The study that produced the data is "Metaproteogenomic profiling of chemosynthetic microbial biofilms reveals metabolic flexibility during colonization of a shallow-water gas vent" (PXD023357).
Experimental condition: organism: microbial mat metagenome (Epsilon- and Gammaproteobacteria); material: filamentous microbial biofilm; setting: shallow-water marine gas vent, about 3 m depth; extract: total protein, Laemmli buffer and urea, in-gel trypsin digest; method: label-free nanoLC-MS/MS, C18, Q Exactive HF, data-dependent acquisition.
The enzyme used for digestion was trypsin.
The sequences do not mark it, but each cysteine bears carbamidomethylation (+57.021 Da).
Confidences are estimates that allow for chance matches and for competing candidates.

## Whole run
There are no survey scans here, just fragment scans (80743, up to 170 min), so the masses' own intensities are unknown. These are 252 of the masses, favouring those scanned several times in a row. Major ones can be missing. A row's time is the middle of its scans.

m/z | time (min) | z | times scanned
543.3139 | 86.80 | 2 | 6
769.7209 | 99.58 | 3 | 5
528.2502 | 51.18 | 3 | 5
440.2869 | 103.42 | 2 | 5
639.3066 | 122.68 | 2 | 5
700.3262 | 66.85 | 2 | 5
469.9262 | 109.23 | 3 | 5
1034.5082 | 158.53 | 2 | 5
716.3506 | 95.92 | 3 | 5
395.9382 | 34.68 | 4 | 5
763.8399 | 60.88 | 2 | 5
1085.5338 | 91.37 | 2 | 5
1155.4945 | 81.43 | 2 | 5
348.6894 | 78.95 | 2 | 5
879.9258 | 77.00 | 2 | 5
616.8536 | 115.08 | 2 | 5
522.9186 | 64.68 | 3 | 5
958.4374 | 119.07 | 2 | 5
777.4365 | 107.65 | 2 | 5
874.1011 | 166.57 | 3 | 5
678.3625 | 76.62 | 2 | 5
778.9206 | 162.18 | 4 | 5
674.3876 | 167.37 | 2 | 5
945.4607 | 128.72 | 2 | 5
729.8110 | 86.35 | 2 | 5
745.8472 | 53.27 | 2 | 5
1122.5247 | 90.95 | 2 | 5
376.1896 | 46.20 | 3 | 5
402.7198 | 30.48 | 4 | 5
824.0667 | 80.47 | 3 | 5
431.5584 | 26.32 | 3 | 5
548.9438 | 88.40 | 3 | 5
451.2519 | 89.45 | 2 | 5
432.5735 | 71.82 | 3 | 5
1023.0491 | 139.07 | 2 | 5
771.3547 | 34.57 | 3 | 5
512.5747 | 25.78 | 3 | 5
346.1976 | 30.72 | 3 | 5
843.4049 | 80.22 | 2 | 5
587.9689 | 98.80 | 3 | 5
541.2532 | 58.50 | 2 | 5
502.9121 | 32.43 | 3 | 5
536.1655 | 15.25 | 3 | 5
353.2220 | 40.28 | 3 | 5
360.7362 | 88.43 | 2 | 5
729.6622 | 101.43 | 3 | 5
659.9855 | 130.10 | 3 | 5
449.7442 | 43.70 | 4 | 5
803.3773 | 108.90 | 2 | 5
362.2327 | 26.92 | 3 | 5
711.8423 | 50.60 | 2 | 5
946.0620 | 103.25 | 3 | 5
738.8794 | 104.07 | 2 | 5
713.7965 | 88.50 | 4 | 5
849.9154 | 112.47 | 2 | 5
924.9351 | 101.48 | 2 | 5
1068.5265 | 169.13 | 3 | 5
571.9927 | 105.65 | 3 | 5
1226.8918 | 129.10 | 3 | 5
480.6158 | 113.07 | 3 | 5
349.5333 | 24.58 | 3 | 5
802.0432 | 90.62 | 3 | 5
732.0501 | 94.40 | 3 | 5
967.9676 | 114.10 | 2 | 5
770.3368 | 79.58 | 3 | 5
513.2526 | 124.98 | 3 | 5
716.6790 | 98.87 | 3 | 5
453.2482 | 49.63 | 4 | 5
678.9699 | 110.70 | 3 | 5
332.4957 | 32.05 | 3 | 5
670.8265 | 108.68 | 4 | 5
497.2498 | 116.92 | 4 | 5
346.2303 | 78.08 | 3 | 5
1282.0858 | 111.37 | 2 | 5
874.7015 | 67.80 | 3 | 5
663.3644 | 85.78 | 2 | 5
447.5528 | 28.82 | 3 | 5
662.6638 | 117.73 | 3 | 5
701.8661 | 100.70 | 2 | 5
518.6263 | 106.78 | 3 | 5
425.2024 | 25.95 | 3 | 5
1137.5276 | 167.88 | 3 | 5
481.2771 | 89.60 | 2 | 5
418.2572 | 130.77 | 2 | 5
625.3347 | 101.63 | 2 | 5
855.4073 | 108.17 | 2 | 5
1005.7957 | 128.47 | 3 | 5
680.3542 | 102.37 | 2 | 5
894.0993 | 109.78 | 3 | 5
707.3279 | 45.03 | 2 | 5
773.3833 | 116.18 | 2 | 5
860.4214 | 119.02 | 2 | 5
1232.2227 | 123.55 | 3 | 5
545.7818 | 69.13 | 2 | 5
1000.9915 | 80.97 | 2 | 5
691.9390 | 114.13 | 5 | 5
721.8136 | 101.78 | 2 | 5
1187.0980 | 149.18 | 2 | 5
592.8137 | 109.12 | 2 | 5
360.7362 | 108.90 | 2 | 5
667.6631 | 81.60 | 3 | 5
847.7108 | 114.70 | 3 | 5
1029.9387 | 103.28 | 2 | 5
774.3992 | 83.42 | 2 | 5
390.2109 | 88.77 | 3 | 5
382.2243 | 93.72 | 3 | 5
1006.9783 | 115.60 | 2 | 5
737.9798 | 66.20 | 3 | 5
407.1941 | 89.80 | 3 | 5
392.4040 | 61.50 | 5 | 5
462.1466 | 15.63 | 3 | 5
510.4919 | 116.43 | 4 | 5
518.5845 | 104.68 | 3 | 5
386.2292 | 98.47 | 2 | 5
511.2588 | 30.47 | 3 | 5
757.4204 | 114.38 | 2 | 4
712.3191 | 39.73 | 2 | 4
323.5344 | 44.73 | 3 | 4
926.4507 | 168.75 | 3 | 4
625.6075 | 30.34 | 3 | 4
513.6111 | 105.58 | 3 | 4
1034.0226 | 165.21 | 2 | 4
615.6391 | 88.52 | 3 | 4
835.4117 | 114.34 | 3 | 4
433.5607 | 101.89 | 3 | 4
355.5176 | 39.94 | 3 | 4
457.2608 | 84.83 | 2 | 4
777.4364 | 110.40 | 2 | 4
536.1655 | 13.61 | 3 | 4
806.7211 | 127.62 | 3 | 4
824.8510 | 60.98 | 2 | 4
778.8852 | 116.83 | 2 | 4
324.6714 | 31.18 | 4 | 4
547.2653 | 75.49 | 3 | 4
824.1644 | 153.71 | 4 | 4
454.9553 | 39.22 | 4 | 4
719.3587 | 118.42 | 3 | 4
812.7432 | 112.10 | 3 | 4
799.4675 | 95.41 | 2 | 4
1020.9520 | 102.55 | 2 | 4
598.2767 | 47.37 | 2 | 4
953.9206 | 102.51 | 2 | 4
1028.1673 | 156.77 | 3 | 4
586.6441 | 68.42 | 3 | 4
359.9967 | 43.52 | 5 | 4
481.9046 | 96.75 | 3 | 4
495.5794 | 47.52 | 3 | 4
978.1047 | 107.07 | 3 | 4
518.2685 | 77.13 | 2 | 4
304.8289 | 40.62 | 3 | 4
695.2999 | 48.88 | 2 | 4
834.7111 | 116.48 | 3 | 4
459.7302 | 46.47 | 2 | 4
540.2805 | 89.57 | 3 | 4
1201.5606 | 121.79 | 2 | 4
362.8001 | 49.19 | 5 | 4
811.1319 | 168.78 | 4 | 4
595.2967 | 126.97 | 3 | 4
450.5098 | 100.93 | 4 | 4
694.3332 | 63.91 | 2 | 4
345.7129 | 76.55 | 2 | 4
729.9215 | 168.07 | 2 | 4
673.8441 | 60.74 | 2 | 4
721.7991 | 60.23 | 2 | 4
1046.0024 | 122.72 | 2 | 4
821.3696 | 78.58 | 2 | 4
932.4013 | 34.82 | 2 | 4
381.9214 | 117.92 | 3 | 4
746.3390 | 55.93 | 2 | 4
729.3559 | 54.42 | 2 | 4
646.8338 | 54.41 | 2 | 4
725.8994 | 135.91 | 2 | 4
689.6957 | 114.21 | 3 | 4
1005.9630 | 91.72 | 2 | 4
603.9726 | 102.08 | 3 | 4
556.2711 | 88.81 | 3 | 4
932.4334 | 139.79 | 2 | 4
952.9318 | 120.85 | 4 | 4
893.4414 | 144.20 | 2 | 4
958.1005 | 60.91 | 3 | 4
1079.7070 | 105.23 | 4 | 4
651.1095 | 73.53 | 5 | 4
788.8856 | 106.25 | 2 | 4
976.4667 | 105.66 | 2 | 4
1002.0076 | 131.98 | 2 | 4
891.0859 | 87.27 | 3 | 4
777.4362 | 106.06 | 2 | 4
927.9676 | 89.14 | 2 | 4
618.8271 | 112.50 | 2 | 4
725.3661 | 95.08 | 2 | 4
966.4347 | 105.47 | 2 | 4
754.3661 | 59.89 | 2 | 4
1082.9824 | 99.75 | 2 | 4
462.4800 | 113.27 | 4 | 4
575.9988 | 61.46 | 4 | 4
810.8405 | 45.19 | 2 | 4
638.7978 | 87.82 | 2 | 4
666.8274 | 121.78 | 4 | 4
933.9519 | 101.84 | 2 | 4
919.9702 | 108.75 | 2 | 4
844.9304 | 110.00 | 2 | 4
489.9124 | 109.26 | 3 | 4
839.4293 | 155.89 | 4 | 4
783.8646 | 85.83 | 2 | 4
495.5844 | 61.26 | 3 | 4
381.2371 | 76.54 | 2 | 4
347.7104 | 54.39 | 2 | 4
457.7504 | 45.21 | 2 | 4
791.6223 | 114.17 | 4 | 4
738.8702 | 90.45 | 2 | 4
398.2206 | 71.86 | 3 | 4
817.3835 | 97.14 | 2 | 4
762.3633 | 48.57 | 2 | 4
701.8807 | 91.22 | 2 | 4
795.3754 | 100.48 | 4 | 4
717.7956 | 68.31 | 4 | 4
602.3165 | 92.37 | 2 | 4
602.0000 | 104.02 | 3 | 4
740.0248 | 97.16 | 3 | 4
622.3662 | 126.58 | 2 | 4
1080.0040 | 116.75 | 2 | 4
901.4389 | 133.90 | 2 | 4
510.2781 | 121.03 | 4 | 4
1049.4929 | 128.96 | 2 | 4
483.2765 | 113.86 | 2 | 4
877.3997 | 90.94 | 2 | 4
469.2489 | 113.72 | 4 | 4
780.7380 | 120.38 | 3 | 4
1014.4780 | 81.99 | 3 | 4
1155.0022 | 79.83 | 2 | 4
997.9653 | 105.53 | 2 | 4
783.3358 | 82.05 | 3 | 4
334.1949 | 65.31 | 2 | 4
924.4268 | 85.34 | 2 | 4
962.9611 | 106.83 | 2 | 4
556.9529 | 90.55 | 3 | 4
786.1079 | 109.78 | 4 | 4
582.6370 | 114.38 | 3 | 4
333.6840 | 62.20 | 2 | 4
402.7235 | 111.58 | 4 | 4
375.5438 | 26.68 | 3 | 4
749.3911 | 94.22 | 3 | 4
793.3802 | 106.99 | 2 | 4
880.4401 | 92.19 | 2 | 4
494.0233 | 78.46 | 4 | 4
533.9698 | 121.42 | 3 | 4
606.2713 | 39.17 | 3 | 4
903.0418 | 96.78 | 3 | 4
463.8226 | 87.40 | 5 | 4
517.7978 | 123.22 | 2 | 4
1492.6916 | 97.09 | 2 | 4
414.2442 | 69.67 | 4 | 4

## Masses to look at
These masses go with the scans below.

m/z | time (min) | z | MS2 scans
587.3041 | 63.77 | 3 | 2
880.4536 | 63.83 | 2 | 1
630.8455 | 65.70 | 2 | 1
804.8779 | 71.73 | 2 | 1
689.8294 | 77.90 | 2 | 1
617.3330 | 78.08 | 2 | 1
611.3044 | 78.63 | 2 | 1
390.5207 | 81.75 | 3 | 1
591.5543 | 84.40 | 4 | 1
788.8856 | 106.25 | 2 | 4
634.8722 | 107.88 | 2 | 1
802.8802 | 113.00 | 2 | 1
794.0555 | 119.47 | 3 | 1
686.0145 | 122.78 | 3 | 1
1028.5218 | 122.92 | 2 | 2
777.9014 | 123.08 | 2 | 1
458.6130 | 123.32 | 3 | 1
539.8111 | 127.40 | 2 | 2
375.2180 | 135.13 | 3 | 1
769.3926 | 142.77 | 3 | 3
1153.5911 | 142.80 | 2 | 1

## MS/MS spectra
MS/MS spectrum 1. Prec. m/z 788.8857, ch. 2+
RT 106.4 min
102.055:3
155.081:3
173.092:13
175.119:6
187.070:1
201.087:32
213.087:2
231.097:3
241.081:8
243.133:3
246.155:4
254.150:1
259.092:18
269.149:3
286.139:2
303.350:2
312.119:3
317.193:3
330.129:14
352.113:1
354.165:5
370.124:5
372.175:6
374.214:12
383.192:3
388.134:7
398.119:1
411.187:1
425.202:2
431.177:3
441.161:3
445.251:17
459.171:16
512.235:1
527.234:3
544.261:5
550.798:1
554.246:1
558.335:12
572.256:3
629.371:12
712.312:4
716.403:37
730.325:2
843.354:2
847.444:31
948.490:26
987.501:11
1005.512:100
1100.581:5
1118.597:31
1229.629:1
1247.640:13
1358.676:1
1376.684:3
Top candidate: AEEELGTMSAIAGAAR 99%
Ions assigned: 102.06 = Imm-E, 173.09 = a2, 175.12 = y1, 201.09 = b2, 231.10 = internal EE-CO, 241.08 = internal EE-H2O, 243.13 = internal EL, 246.16 = y2, 259.09 = internal EE, 312.12 = b3-H2O, 317.19 = y3, 330.13 = b3, 354.17 = internal EEL-H2O, 370.12 = internal EEE-H2O, 372.18 = internal EEL, 374.21 = y4, 388.13 = internal EEE, 431.18 = a4, 441.16 = b4-H2O, 445.25 = y5, 459.17 = b4, 544.26 = a5, 550.80 = y12-H2O 2+, 554.25 = b5-H2O, 558.34 = y6, 572.26 = b5, 629.37 = y7, 712.31 = b7-H2O, 716.40 = y8, 730.33 = b7, 843.35 = b8-H2O, 847.44 = y9, 948.49 = y10, 987.50 = y11-H2O, 1005.51 = y11, 1100.58 = y12-H2O, 1118.60 = y12, 1229.63 = y13-H2O, 1247.64 = y13, 1358.68 = y14-H2O, 1376.68 = y14

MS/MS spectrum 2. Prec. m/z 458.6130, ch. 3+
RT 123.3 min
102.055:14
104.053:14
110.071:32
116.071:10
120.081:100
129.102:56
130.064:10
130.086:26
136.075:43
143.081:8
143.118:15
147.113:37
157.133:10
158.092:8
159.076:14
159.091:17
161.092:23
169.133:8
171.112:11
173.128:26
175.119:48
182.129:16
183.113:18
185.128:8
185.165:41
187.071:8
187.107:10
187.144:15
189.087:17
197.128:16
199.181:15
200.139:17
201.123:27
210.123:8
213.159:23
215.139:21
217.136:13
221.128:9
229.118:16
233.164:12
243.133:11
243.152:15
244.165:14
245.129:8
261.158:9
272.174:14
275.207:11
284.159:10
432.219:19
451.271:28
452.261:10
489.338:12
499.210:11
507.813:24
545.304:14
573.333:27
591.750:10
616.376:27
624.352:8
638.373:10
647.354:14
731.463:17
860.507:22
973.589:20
Top candidate: TSLVLEELTLKK 99%
Ions assigned: 102.06 = Imm-E, 129.10 = y1-H2O, 130.09 = y1-NH3, 147.11 = y1, 161.09 = a2, 189.09 = b2, 275.21 = y2, 284.16 = b3-H2O, 489.34 = y4, 731.46 = y6, 860.51 = y7, 973.59 = y8

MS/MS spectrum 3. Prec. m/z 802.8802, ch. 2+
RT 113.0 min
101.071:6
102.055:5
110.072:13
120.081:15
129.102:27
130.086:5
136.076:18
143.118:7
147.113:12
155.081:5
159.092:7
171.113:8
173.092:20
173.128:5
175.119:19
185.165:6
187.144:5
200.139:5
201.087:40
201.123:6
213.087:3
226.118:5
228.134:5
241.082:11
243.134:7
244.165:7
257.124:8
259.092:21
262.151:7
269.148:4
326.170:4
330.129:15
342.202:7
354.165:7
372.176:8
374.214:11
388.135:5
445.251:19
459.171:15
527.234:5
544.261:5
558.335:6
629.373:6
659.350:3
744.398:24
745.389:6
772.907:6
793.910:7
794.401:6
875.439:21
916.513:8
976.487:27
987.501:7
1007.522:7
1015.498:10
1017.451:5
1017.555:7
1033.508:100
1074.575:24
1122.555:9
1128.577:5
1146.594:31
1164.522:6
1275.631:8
Relative to scan 1, this peptide measures about 27.99 Da heavier. Recurring here: that scan's b2, b3, b4, y1, y4, y5, y6 and y7. Moved by the same mass: scan 1's y8 to 744.40, y9 to 875.44, y10 to 976.49, y11 to 1033.51, y12 to 1146.59.
Top candidate: AEEELGTMS(fo)AIAGAAR 90%
Ions assigned: 102.06 = Imm-E, 143.12 = internal LG-CO, 171.11 = internal LG, 173.09 = a2, 175.12 = y1, 201.09 = b2, 241.08 = internal EE-H2O, 243.13 = internal EL, 259.09 = internal EE, 330.13 = b3, 354.17 = internal EEL-H2O, 372.18 = internal EEL, 374.21 = y4, 388.14 = internal EEE, 445.25 = y5, 459.17 = b4, 558.34 = y6, 629.37 = y7, 744.40 = y8, 875.44 = y9, 976.49 = y10, 1015.50 = y11-H2O, 1033.51 = y11, 1128.58 = y12-H2O, 1146.59 = y12, 1275.63 = y13

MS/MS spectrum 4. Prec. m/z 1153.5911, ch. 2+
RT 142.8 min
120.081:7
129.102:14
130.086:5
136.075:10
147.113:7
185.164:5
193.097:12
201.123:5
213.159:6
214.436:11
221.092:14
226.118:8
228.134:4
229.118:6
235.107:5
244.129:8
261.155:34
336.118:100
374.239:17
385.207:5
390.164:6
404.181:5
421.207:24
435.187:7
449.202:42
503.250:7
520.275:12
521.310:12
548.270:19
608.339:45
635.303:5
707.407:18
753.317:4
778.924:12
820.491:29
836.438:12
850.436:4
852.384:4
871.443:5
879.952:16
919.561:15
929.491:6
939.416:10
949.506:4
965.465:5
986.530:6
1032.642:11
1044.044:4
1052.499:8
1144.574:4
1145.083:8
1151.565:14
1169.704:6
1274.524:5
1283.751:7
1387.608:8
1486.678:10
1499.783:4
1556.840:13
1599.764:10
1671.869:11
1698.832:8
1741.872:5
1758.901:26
Top candidate: GYDLVSN(deam)GTDNHLVLVSFLNK 99%
Ions assigned: 120.08 = Imm-F, 129.10 = y1-H2O, 130.09 = y1-NH3, 136.08 = Imm-Y, 147.11 = y1, 185.16 = internal LV-CO, 193.10 = a2, 201.12 = internal DL-CO, 213.16 = internal LV, 221.09 = b2, 228.13 = internal LN, 229.12 = internal DL, 235.11 = internal SF, 244.13 = y2-NH3, 261.16 = y2, 336.12 = b3, 374.24 = y3, 421.21 = a4, 449.20 = b4, 520.28 = a5, 521.31 = y4, 548.27 = b5, 608.34 = y5, 635.30 = b6, 707.41 = y6, 778.92 = y14 2+, 820.49 = y7, 836.44 = y15 2+, 871.44 = y16-NH3 2+, 879.95 = y16 2+, 919.56 = y8, 929.49 = y17 2+, 1032.64 = y9, 1144.57 = precursor-H2O 2+, 1145.08 = precursor-H2O 2+ isotope, 1169.70 = y10, 1274.52 = b12, 1283.75 = y11, 1387.61 = b13, 1486.68 = b14, 1556.84 = y14, 1599.76 = b15, 1671.87 = y15, 1698.83 = b16, 1741.87 = y16-NH3, 1758.90 = y16

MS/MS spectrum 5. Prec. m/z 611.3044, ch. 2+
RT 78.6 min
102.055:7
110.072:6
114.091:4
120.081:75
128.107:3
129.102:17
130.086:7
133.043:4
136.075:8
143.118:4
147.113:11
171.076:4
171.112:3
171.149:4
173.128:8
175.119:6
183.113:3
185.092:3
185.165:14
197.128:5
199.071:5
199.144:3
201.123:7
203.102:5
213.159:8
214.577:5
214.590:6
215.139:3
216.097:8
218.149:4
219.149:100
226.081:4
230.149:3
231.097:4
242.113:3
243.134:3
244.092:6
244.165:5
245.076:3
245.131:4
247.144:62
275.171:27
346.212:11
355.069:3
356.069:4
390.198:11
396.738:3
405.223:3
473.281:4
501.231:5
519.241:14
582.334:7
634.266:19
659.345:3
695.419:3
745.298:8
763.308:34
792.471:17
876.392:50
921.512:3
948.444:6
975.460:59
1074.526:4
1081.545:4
Top candidate: FVVLEDEDGAK 99%
Ions assigned: 102.06 = Imm-E, 120.08 = Imm-F, 129.10 = y1-H2O, 130.09 = y1-NH3, 147.11 = y1, 171.15 = internal VV-CO, 185.17 = internal VL-CO, 199.14 = internal VV, 201.12 = y2-NH3, 213.16 = internal VL, 215.14 = internal LE-CO, 218.15 = y2, 219.15 = a2, 243.13 = internal LE, 244.09 = internal DGA, 245.08 = internal ED, 247.14 = b2, 275.17 = y3, 346.21 = b3, 390.20 = y4, 501.23 = y5-H2O, 519.24 = y5, 634.27 = y6, 745.30 = y7-H2O, 763.31 = y7, 876.39 = y8, 975.46 = y9, 1074.53 = y10

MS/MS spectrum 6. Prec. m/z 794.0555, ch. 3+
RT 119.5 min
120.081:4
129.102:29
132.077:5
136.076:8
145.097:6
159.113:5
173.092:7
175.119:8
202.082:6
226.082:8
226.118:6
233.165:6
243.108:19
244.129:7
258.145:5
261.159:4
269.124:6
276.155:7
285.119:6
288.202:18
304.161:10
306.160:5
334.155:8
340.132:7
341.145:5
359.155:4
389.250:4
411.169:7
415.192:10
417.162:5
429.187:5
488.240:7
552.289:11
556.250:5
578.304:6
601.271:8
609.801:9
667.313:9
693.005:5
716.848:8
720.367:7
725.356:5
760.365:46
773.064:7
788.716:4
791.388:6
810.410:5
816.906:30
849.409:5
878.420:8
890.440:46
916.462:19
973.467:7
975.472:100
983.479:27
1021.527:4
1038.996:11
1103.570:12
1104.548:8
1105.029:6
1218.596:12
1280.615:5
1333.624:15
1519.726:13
Top candidate: ATNQWFISVDDKPSGSEETLR 99%
Ions assigned: 120.08 = Imm-F, 145.10 = a2, 173.09 = b2, 175.12 = y1, 233.17 = internal FI-CO, 243.11 = internal NQ, 244.13 = internal DK, 261.16 = internal FI, 269.12 = b3-H2O, 288.20 = y2, 306.16 = internal WF-CO, 334.16 = internal WF, 359.16 = internal DDK, 389.25 = y3, 415.19 = b4, 417.16 = internal SVDD, 429.19 = internal NQW, 488.24 = y9 2+, 552.29 = y10 2+, 601.27 = b5, 609.80 = y11 2+, 667.31 = y12 2+, 716.85 = y13 2+, 760.37 = y14 2+, 791.39 = y7, 816.91 = y15 2+, 878.42 = y8, 890.44 = y16 2+, 975.47 = y9, 983.48 = y17 2+, 1039.00 = y18-NH3 2+, 1103.57 = y10, 1218.60 = y11, 1333.62 = y12, 1519.73 = y14

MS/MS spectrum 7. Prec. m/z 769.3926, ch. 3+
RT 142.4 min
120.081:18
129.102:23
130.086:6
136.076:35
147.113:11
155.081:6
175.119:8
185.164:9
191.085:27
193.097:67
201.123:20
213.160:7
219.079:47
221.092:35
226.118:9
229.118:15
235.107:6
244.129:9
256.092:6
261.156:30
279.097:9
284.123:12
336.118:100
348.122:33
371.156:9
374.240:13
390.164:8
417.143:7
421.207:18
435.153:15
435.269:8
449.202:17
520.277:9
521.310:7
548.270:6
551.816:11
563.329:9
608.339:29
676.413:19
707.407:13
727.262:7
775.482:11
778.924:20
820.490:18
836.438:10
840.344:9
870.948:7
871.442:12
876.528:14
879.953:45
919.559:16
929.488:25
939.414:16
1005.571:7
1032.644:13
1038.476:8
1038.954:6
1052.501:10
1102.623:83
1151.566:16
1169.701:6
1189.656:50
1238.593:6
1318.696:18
Same neutral mass as scan 4, at another charge and at about the same time. The peaks in common include that scan's y7, y8, y9, y10, y14 2+, y15 2+, y16 2+ and y17 2+.
Top candidate: GYDLVSN(deam)GTDNHLVLVSFLNK 98%
Ions assigned: 120.08 = Imm-F, 129.10 = y1-H2O, 130.09 = y1-NH3, 136.08 = Imm-Y, 147.11 = y1, 185.16 = internal LV-CO, 193.10 = a2, 201.12 = internal DL-CO, 213.16 = internal LV, 221.09 = b2, 229.12 = internal DL, 235.11 = internal SF, 244.13 = y2-NH3, 261.16 = y2, 279.10 = internal YD, 336.12 = b3, 374.24 = y3, 421.21 = a4, 449.20 = b4, 520.28 = a5, 521.31 = y4, 548.27 = b5, 608.34 = y5, 707.41 = y6, 778.92 = y14 2+, 820.49 = y7, 836.44 = y15 2+, 870.95 = y16-H2O 2+, 871.44 = y16-NH3 2+, 879.95 = y16 2+, 919.56 = y8, 929.49 = y17 2+, 1032.64 = y9, 1169.70 = y10

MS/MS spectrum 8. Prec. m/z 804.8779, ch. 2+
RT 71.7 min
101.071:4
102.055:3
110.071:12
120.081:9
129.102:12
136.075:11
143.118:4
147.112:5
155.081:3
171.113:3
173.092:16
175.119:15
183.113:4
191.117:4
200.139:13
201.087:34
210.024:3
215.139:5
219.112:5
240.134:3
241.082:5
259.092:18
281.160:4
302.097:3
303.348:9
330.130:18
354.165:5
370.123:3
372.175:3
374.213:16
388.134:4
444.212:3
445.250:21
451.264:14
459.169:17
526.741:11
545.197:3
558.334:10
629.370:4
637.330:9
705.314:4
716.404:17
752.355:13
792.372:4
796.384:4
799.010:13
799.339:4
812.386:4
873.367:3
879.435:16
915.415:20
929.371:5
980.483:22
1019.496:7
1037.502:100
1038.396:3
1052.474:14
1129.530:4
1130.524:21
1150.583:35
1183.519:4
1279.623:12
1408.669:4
Against scan 1, this peptide measures about 31.98 Da heavier. Recurring here: that scan's b3, b4, y1, y4, y5, y6, y7 and y8. Shifted by that mass: scan 1's y9 to 879.44, y10 to 980.48, y11 to 1037.50, y12 to 1150.58, y13 to 1279.62.
Top candidate: AEEELGTM(diox)SAIAGAAR 90%
Ions assigned: 102.06 = Imm-E, 143.12 = internal LG-CO, 171.11 = internal LG, 173.09 = a2, 175.12 = y1, 201.09 = b2, 241.08 = internal EE-H2O, 259.09 = internal EE, 330.13 = b3, 354.17 = internal EEL-H2O, 370.12 = internal EEE-H2O, 372.18 = internal EEL, 374.21 = y4, 388.13 = internal EEE, 445.25 = y5, 459.17 = b4, 558.33 = y6, 629.37 = y7, 716.40 = y8, 879.44 = y9, 980.48 = y10, 1019.50 = y11-H2O, 1037.50 = y11, 1150.58 = y12, 1279.62 = y13, 1408.67 = y14

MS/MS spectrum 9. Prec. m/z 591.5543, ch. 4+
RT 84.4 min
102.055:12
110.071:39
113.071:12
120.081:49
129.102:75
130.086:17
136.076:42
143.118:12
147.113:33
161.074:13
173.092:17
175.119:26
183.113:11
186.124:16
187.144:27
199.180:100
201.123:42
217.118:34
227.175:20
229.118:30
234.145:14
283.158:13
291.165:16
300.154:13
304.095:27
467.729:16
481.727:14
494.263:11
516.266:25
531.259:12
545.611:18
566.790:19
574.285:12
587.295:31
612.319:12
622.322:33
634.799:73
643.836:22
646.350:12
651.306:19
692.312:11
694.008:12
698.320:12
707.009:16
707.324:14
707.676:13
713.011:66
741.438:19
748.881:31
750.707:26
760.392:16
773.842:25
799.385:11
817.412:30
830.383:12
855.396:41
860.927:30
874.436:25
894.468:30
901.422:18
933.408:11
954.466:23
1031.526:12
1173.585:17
Top candidate: ILGMDLSHGGHLTHGSKPSFSGK 99%
Ions assigned: 110.07 = Imm-H, 120.08 = Imm-F, 129.10 = y1-H2O, 130.09 = y1-NH3, 147.11 = y1, 183.11 = internal LS-H2O, 186.12 = y2-H2O, 199.18 = a2, 201.12 = internal LS, 227.18 = b2, 229.12 = internal DL, 291.17 = y3, 304.10 = internal GMD, 516.27 = y10 2+, 566.79 = y11 2+, 574.29 = y17 3+, 587.30 = precursor-NH3 4+, 622.32 = y6, 694.01 = y20 3+, 713.01 = y21 3+, 748.88 = y15 2+, 750.71 = y22 3+, 817.41 = y16 2+, 860.93 = y17 2+, 894.47 = y9, 1031.53 = y10

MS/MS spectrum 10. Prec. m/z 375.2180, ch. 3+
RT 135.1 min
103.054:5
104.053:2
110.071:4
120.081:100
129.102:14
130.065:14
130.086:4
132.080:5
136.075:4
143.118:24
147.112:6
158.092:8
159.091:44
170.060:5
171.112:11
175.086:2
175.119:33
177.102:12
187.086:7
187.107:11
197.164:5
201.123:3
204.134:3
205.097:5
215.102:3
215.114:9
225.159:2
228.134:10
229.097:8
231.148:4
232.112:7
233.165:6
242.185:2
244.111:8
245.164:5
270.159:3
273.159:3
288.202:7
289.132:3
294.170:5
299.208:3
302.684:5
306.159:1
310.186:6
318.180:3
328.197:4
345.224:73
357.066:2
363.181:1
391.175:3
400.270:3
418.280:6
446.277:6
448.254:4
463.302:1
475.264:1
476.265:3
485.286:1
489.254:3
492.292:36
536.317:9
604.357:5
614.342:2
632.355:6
Top candidate: KLGFWFGIR 99%
Ions assigned: 120.08 = Imm-F, 143.12 = internal LG-CO, 158.09 = y1-NH3, 159.09 = Imm-W, 171.11 = internal LG, 175.12 = y1, 177.10 = internal GF-CO, 205.10 = internal GF, 225.16 = b2-NH3, 242.19 = b2, 288.20 = y2, 299.21 = b3, 318.18 = internal LGF, 328.20 = y3-NH3, 345.22 = y3, 391.18 = internal GFW, 418.28 = a4, 446.28 = b4, 475.26 = b8 2+, 492.29 = y4, 604.36 = a5, 614.34 = b5-H2O, 632.36 = b5

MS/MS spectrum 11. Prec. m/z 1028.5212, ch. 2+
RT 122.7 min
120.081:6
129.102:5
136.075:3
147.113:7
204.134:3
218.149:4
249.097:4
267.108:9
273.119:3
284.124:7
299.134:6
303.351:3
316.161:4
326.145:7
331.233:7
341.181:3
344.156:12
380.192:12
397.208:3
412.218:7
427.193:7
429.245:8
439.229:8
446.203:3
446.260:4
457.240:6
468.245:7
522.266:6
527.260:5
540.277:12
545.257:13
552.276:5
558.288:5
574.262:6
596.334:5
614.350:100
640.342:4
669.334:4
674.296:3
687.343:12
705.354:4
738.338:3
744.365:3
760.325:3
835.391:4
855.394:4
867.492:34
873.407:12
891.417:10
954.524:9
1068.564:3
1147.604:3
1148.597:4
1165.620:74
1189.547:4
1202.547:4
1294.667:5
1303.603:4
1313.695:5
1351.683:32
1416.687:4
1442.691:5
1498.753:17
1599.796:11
Top candidate: EHIFILTGTGDVVEPEDGK 90%
Ions assigned: 120.08 = Imm-F, 129.10 = y1-H2O, 147.11 = y1, 204.13 = y2, 249.10 = b2-H2O, 267.11 = b2, 380.19 = b3, 527.26 = b4, 545.26 = y5, 640.34 = b5, 674.30 = y6, 855.39 = y8-NH3, 1202.55 = y12, 1303.60 = y13, 1416.69 = y14

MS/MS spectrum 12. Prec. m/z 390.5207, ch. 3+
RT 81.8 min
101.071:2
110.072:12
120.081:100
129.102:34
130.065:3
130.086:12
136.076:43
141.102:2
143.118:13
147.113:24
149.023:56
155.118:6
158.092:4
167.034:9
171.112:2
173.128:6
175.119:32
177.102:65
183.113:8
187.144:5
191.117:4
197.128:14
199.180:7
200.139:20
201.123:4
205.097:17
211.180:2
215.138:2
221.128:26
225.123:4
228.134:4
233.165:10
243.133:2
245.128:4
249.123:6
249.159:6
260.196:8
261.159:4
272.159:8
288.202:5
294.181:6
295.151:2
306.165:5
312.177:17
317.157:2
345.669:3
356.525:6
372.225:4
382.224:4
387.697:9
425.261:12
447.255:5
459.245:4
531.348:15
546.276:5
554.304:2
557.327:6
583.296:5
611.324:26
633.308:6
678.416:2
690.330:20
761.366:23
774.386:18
Top candidate: GFGFAGSSFHR 99%
Ions assigned: 110.07 = Imm-H, 120.08 = Imm-F, 158.09 = y1-NH3, 175.12 = y1, 177.10 = a2, 205.10 = b2, 295.15 = y2-NH3, 312.18 = y2, 317.16 = y5 2+, 345.67 = y6 2+, 459.25 = y3, 546.28 = y4, 633.31 = y5, 690.33 = y6, 761.37 = y7

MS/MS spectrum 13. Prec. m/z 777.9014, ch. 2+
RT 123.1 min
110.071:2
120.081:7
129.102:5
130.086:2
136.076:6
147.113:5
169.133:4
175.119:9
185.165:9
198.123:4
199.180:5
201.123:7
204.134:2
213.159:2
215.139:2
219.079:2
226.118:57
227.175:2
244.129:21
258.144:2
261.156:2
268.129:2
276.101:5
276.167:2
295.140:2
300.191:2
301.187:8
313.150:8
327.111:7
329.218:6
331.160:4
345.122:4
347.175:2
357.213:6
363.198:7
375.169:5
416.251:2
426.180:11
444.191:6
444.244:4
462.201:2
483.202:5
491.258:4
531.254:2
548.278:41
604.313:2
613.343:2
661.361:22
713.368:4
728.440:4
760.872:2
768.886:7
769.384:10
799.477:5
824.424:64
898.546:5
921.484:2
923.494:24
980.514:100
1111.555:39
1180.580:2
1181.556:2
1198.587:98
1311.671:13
Top candidate: GSVISMGVYIGQSTR 99%
Ions assigned: 136.08 = Imm-Y, 175.12 = y1, 185.17 = internal VI-CO, 201.12 = internal IS, 213.16 = internal VI, 219.08 = internal SM, 226.12 = b3-H2O, 244.13 = b3, 276.10 = internal SMG, 276.17 = y2, 300.19 = internal SVI, 329.22 = a4, 357.21 = b4, 363.20 = y3, 375.17 = internal SMGV, 416.25 = a5, 444.24 = b5, 491.26 = y4, 531.25 = y5-NH3, 548.28 = y5, 661.36 = y6, 713.37 = b8-H2O, 769.38 = precursor-NH3 2+, 824.42 = y7, 923.49 = y8, 980.51 = y9, 1111.56 = y10, 1180.58 = y11-H2O, 1181.56 = y11-NH3, 1198.59 = y11, 1311.67 = y12

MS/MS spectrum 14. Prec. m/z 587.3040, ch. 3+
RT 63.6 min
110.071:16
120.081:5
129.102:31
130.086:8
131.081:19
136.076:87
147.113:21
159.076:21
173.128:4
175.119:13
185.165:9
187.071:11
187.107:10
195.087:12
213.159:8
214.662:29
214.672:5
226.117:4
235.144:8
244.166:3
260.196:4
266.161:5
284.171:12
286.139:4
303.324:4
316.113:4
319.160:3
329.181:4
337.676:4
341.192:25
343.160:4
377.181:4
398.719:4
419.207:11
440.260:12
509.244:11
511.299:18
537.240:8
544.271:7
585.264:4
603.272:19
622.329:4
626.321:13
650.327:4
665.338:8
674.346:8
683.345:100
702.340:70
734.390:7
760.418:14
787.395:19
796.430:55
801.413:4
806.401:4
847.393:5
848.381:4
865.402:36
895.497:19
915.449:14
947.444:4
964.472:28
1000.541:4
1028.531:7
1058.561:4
Top candidate: SASDKNVYVIGDAVGHK 99%
Ions assigned: 110.07 = Imm-H, 129.10 = y1-H2O, 130.09 = y1-NH3, 131.08 = a2, 136.08 = Imm-Y, 147.11 = y1, 159.08 = b2, 185.17 = internal VI-CO, 187.07 = internal DA, 195.09 = internal GH, 213.16 = internal VI, 266.16 = y2-H2O, 284.17 = y2, 286.14 = internal IGD, 341.19 = y3, 343.16 = b7-NH3 2+, 377.18 = internal NVY, 398.72 = y8 2+, 440.26 = y4, 511.30 = y5, 585.26 = b6-H2O, 603.27 = b6, 626.32 = y6, 665.34 = y7-H2O, 674.35 = a7, 683.35 = y7, 702.34 = b7, 796.43 = y8, 801.41 = y15 2+, 847.39 = b8-H2O, 848.38 = b8-NH3, 865.40 = b8, 895.50 = y9, 947.44 = b9-NH3, 964.47 = b9, 1058.56 = y10

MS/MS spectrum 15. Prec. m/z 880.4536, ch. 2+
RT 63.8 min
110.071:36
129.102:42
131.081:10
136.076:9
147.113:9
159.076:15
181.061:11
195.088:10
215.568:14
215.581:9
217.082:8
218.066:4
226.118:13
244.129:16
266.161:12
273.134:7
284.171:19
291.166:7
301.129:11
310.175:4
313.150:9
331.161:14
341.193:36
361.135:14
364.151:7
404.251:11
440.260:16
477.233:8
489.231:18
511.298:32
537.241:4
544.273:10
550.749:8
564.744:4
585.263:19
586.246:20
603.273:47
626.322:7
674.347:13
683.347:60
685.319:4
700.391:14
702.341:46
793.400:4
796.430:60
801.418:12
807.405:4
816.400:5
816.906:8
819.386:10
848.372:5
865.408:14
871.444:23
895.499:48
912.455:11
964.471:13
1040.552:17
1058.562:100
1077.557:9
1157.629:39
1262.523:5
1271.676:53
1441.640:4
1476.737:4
The same neutral mass as scan 14, in a different charge state and at about the same time. The peaks in common include that scan's y4, y5, y6, y7, y8, y9, y10 and y15 2+.
Top candidate: SASDKNVYVIGDAVGHK 99%
Ions assigned: 110.07 = Imm-H, 129.10 = y1-H2O, 131.08 = a2, 136.08 = Imm-Y, 147.11 = y1, 159.08 = b2, 195.09 = internal GH, 244.13 = internal DK, 266.16 = y2-H2O, 284.17 = y2, 313.15 = internal SDK-H2O, 331.16 = internal SDK, 341.19 = y3, 361.14 = b4, 440.26 = y4, 489.23 = b5, 511.30 = y5, 585.26 = b6-H2O, 586.25 = b6-NH3, 603.27 = b6, 626.32 = y6, 674.35 = a7, 683.35 = y7, 685.32 = b7-NH3, 700.39 = y13 2+, 702.34 = b7, 796.43 = y8, 801.42 = y15 2+, 807.41 = b16 2+, 848.37 = b8-NH3, 865.41 = b8, 871.44 = precursor-H2O 2+, 895.50 = y9, 964.47 = b9, 1040.55 = y10-H2O, 1058.56 = y10, 1077.56 = b10, 1157.63 = y11, 1271.68 = y12, 1476.74 = b15

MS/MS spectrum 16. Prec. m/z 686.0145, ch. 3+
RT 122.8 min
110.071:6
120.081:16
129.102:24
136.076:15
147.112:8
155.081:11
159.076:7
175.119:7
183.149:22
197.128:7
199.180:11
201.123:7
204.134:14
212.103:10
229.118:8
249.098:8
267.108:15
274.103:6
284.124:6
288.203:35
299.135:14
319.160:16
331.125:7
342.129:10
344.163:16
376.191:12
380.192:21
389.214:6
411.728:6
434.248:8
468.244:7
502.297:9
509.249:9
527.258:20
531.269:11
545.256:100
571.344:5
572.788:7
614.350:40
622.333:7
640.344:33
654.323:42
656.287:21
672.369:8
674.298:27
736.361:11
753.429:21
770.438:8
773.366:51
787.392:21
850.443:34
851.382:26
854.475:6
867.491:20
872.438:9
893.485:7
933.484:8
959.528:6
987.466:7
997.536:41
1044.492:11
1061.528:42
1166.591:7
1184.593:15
The same neutral mass as scan 11, in a different charge state and at about the same time. Recurring here: scan 11's b2, b3, b4, b5, y1, y2, y5 and y6.
Top candidate: EHIFILTGTGDVVEPEDGK 99%
Ions assigned: 110.07 = Imm-H, 120.08 = Imm-F, 129.10 = y1-H2O, 147.11 = y1, 159.08 = internal TG, 201.12 = internal VE-CO, 204.13 = y2, 229.12 = internal VE, 249.10 = b2-H2O, 267.11 = b2, 274.10 = internal TGD, 319.16 = y3, 331.13 = internal GTGD, 342.13 = internal PED, 380.19 = b3, 509.25 = b4-H2O, 527.26 = b4, 545.26 = y5, 622.33 = b5-H2O, 640.34 = b5, 656.29 = y6-H2O, 674.30 = y6, 753.43 = b6, 773.37 = y7, 854.48 = b7, 872.44 = y8, 893.49 = b8-H2O, 987.47 = y9, 1044.49 = y10, 1166.59 = b11-H2O, 1184.59 = b11

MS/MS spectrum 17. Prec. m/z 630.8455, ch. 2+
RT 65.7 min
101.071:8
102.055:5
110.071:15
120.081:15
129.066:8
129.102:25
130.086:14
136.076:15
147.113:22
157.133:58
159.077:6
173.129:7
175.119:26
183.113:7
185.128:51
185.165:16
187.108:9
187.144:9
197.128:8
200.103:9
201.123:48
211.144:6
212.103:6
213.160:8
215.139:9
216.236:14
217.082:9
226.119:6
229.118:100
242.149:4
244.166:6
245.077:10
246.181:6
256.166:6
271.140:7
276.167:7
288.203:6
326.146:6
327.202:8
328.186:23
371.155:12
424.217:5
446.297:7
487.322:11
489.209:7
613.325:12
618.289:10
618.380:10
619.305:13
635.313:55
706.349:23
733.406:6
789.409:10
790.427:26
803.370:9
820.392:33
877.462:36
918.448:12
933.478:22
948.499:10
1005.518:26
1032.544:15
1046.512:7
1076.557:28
Top candidate: ALAGASGDTASLVK 99%
Ions assigned: 129.10 = y1-H2O, 130.09 = y1-NH3, 147.11 = y1, 157.13 = a2, 185.13 = b2, 200.10 = internal AGA, 242.15 = internal LAG, 246.18 = y2, 256.17 = b3, 446.30 = y4, 618.38 = y6, 733.41 = y7, 790.43 = y8, 877.46 = y9, 948.50 = y10, 1005.52 = y11, 1076.56 = y12

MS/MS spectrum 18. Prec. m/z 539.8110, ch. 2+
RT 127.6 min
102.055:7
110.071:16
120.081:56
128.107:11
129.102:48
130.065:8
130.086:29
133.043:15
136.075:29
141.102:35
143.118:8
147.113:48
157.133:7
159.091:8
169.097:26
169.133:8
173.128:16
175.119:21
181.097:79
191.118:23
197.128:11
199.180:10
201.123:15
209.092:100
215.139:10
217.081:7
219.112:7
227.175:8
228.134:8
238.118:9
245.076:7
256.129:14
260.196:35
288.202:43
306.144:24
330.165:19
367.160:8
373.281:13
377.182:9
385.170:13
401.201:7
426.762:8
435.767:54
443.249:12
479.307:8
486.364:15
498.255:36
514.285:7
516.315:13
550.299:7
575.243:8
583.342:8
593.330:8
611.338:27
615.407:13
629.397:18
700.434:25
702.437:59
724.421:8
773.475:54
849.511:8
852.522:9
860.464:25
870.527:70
Top candidate: (pyro)-QPPASELILK 99%
Ions assigned: 102.06 = Imm-E, 129.10 = y1-H2O, 130.09 = y1-NH3, 141.10 = internal PA-CO, 147.11 = y1, 169.10 = internal PA, 181.10 = a2, 199.18 = internal LI-CO, 209.09 = b2, 217.08 = internal SE, 227.18 = internal LI, 238.12 = internal PAS-H2O, 256.13 = internal PAS, 260.20 = y2, 306.14 = b3, 330.17 = internal SEL, 373.28 = y3, 377.18 = b4, 385.17 = internal PASE, 401.20 = internal ASEL, 426.76 = y8-H2O 2+, 435.77 = y8 2+, 443.25 = internal SELI, 486.36 = y4, 498.26 = internal PASEL, 575.24 = b6-H2O, 611.34 = internal PASELI, 615.41 = y5, 702.44 = y6, 773.48 = y7, 852.52 = y8-H2O, 870.53 = y8

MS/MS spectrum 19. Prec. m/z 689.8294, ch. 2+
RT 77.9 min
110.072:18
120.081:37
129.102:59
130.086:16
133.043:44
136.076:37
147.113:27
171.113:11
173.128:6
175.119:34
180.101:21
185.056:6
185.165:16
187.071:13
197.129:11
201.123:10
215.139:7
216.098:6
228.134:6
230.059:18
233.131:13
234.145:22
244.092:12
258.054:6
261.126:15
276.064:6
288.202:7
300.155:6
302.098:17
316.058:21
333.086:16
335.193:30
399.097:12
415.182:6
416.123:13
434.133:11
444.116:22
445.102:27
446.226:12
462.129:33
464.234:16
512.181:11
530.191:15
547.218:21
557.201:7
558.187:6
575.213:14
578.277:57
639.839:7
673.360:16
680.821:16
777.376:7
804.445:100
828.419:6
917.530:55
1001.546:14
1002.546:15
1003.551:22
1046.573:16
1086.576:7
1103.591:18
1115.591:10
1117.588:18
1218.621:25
Top candidate: CN(deam)GEILLNETSK 99%
Ions assigned: 129.10 = y1-H2O, 130.09 = y1-NH3, 133.04 = a1, 147.11 = y1, 187.07 = internal GE, 216.10 = internal NE-CO, 228.13 = internal LN, 234.15 = y2, 244.09 = internal NE, 258.05 = b2-H2O, 276.06 = b2, 300.16 = internal GEI, 302.10 = internal N(deam)GE, 316.06 = b3-NH3, 333.09 = b3, 335.19 = y3, 415.18 = internal N(deam)GEI, 434.13 = a4, 444.12 = b4-H2O, 445.10 = b4-NH3, 446.23 = y4-H2O, 462.13 = b4, 464.23 = y4, 547.22 = a5, 557.20 = b5-H2O, 558.19 = b5-NH3, 575.21 = b5, 578.28 = y5, 680.82 = precursor-H2O 2+, 804.45 = y7, 917.53 = y8, 1046.57 = y9, 1086.58 = y10-NH3, 1103.59 = y10, 1218.62 = y11

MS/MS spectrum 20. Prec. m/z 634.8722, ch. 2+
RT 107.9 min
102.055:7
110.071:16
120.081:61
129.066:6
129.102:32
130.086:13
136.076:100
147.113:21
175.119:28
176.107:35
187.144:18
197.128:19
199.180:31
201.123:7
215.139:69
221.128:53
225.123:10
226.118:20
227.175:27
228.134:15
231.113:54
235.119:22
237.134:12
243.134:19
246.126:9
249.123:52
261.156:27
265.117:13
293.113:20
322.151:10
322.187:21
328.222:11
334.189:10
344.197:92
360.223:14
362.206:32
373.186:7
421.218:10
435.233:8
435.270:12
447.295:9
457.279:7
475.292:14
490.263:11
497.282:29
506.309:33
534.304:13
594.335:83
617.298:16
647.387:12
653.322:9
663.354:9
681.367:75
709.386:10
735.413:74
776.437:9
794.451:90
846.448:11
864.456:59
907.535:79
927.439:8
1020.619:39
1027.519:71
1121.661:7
Top candidate: FTILISPHVNK 99%
Ions assigned: 110.07 = Imm-H, 120.08 = Imm-F, 129.10 = y1-H2O, 130.09 = y1-NH3, 147.11 = y1, 187.14 = internal TI-CO, 197.13 = internal TI-H2O, 199.18 = internal IL-CO, 201.12 = internal IS, 215.14 = internal TI, 221.13 = a2, 227.18 = internal IL, 231.11 = b2-H2O, 235.12 = internal PH, 237.13 = internal HV, 249.12 = b2, 261.16 = y2, 322.15 = internal SPH, 328.22 = internal TIL, 334.19 = internal PHV, 344.20 = b3-H2O, 360.22 = y3, 362.21 = b3, 421.22 = internal SPHV, 435.23 = internal ISPH, 447.30 = a4, 457.28 = b4-H2O, 475.29 = b4, 497.28 = y4, 594.34 = y5, 663.35 = y6-H2O, 681.37 = y6, 776.44 = y7-H2O, 794.45 = y7, 907.54 = y8, 1020.62 = y9, 1121.66 = y10

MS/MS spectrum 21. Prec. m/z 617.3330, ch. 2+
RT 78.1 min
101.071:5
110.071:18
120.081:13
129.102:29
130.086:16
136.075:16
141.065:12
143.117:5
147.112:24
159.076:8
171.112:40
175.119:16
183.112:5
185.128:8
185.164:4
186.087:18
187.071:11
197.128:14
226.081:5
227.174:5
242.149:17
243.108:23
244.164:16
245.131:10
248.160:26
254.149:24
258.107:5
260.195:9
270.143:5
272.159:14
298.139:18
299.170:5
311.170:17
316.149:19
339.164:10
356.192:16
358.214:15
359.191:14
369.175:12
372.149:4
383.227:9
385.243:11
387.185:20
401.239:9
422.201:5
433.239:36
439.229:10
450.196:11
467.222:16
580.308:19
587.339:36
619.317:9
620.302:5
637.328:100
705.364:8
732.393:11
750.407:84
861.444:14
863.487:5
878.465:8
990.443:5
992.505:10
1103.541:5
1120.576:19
Top candidate: LGANQLGFGQTK 99%
Ions assigned: 101.07 = Imm-Q, 120.08 = Imm-F, 129.10 = y1-H2O, 130.09 = y1-NH3, 143.12 = a2, 147.11 = y1, 171.11 = b2, 186.09 = internal AN, 242.15 = b3, 243.11 = internal NQ, 248.16 = y2, 299.17 = internal QLG, 339.16 = b4-NH3, 356.19 = b4, 359.19 = y3-NH3, 433.24 = y4, 467.22 = b5-NH3, 580.31 = y5, 619.32 = y6-H2O, 620.30 = y6-NH3, 637.33 = y6, 750.41 = y7, 861.44 = y8-NH3, 878.47 = y8, 992.51 = y9, 1103.54 = y11-NH3, 1120.58 = y11

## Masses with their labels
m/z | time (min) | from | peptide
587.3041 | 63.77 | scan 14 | SASDKNVYVIGDAVGHK
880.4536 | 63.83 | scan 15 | SASDKNVYVIGDAVGHK
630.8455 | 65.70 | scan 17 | ALAGASGDTASLVK
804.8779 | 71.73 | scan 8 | AEEELGTM(diox)SAIAGAAR
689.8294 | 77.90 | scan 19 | CN(deam)GEILLNETSK
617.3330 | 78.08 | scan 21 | LGANQLGFGQTK
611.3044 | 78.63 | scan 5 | FVVLEDEDGAK
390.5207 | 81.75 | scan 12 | GFGFAGSSFHR
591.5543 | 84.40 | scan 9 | ILGMDLSHGGHLTHGSKPSFSGK
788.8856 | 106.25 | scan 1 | AEEELGTMSAIAGAAR
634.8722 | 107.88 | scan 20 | FTILISPHVNK
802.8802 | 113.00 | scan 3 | AEEELGTMS(fo)AIAGAAR
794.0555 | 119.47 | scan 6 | ATNQWFISVDDKPSGSEETLR
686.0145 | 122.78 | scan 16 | EHIFILTGTGDVVEPEDGK
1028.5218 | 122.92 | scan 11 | EHIFILTGTGDVVEPEDGK
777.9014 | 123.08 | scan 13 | GSVISMGVYIGQSTR
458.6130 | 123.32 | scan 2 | TSLVLEELTLKK
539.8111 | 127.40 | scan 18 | (pyro)-QPPASELILK
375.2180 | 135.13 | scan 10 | KLGFWFGIR
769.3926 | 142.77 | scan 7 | GYDLVSN(deam)GTDNHLVLVSFLNK
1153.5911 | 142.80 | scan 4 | GYDLVSN(deam)GTDNHLVLVSFLNK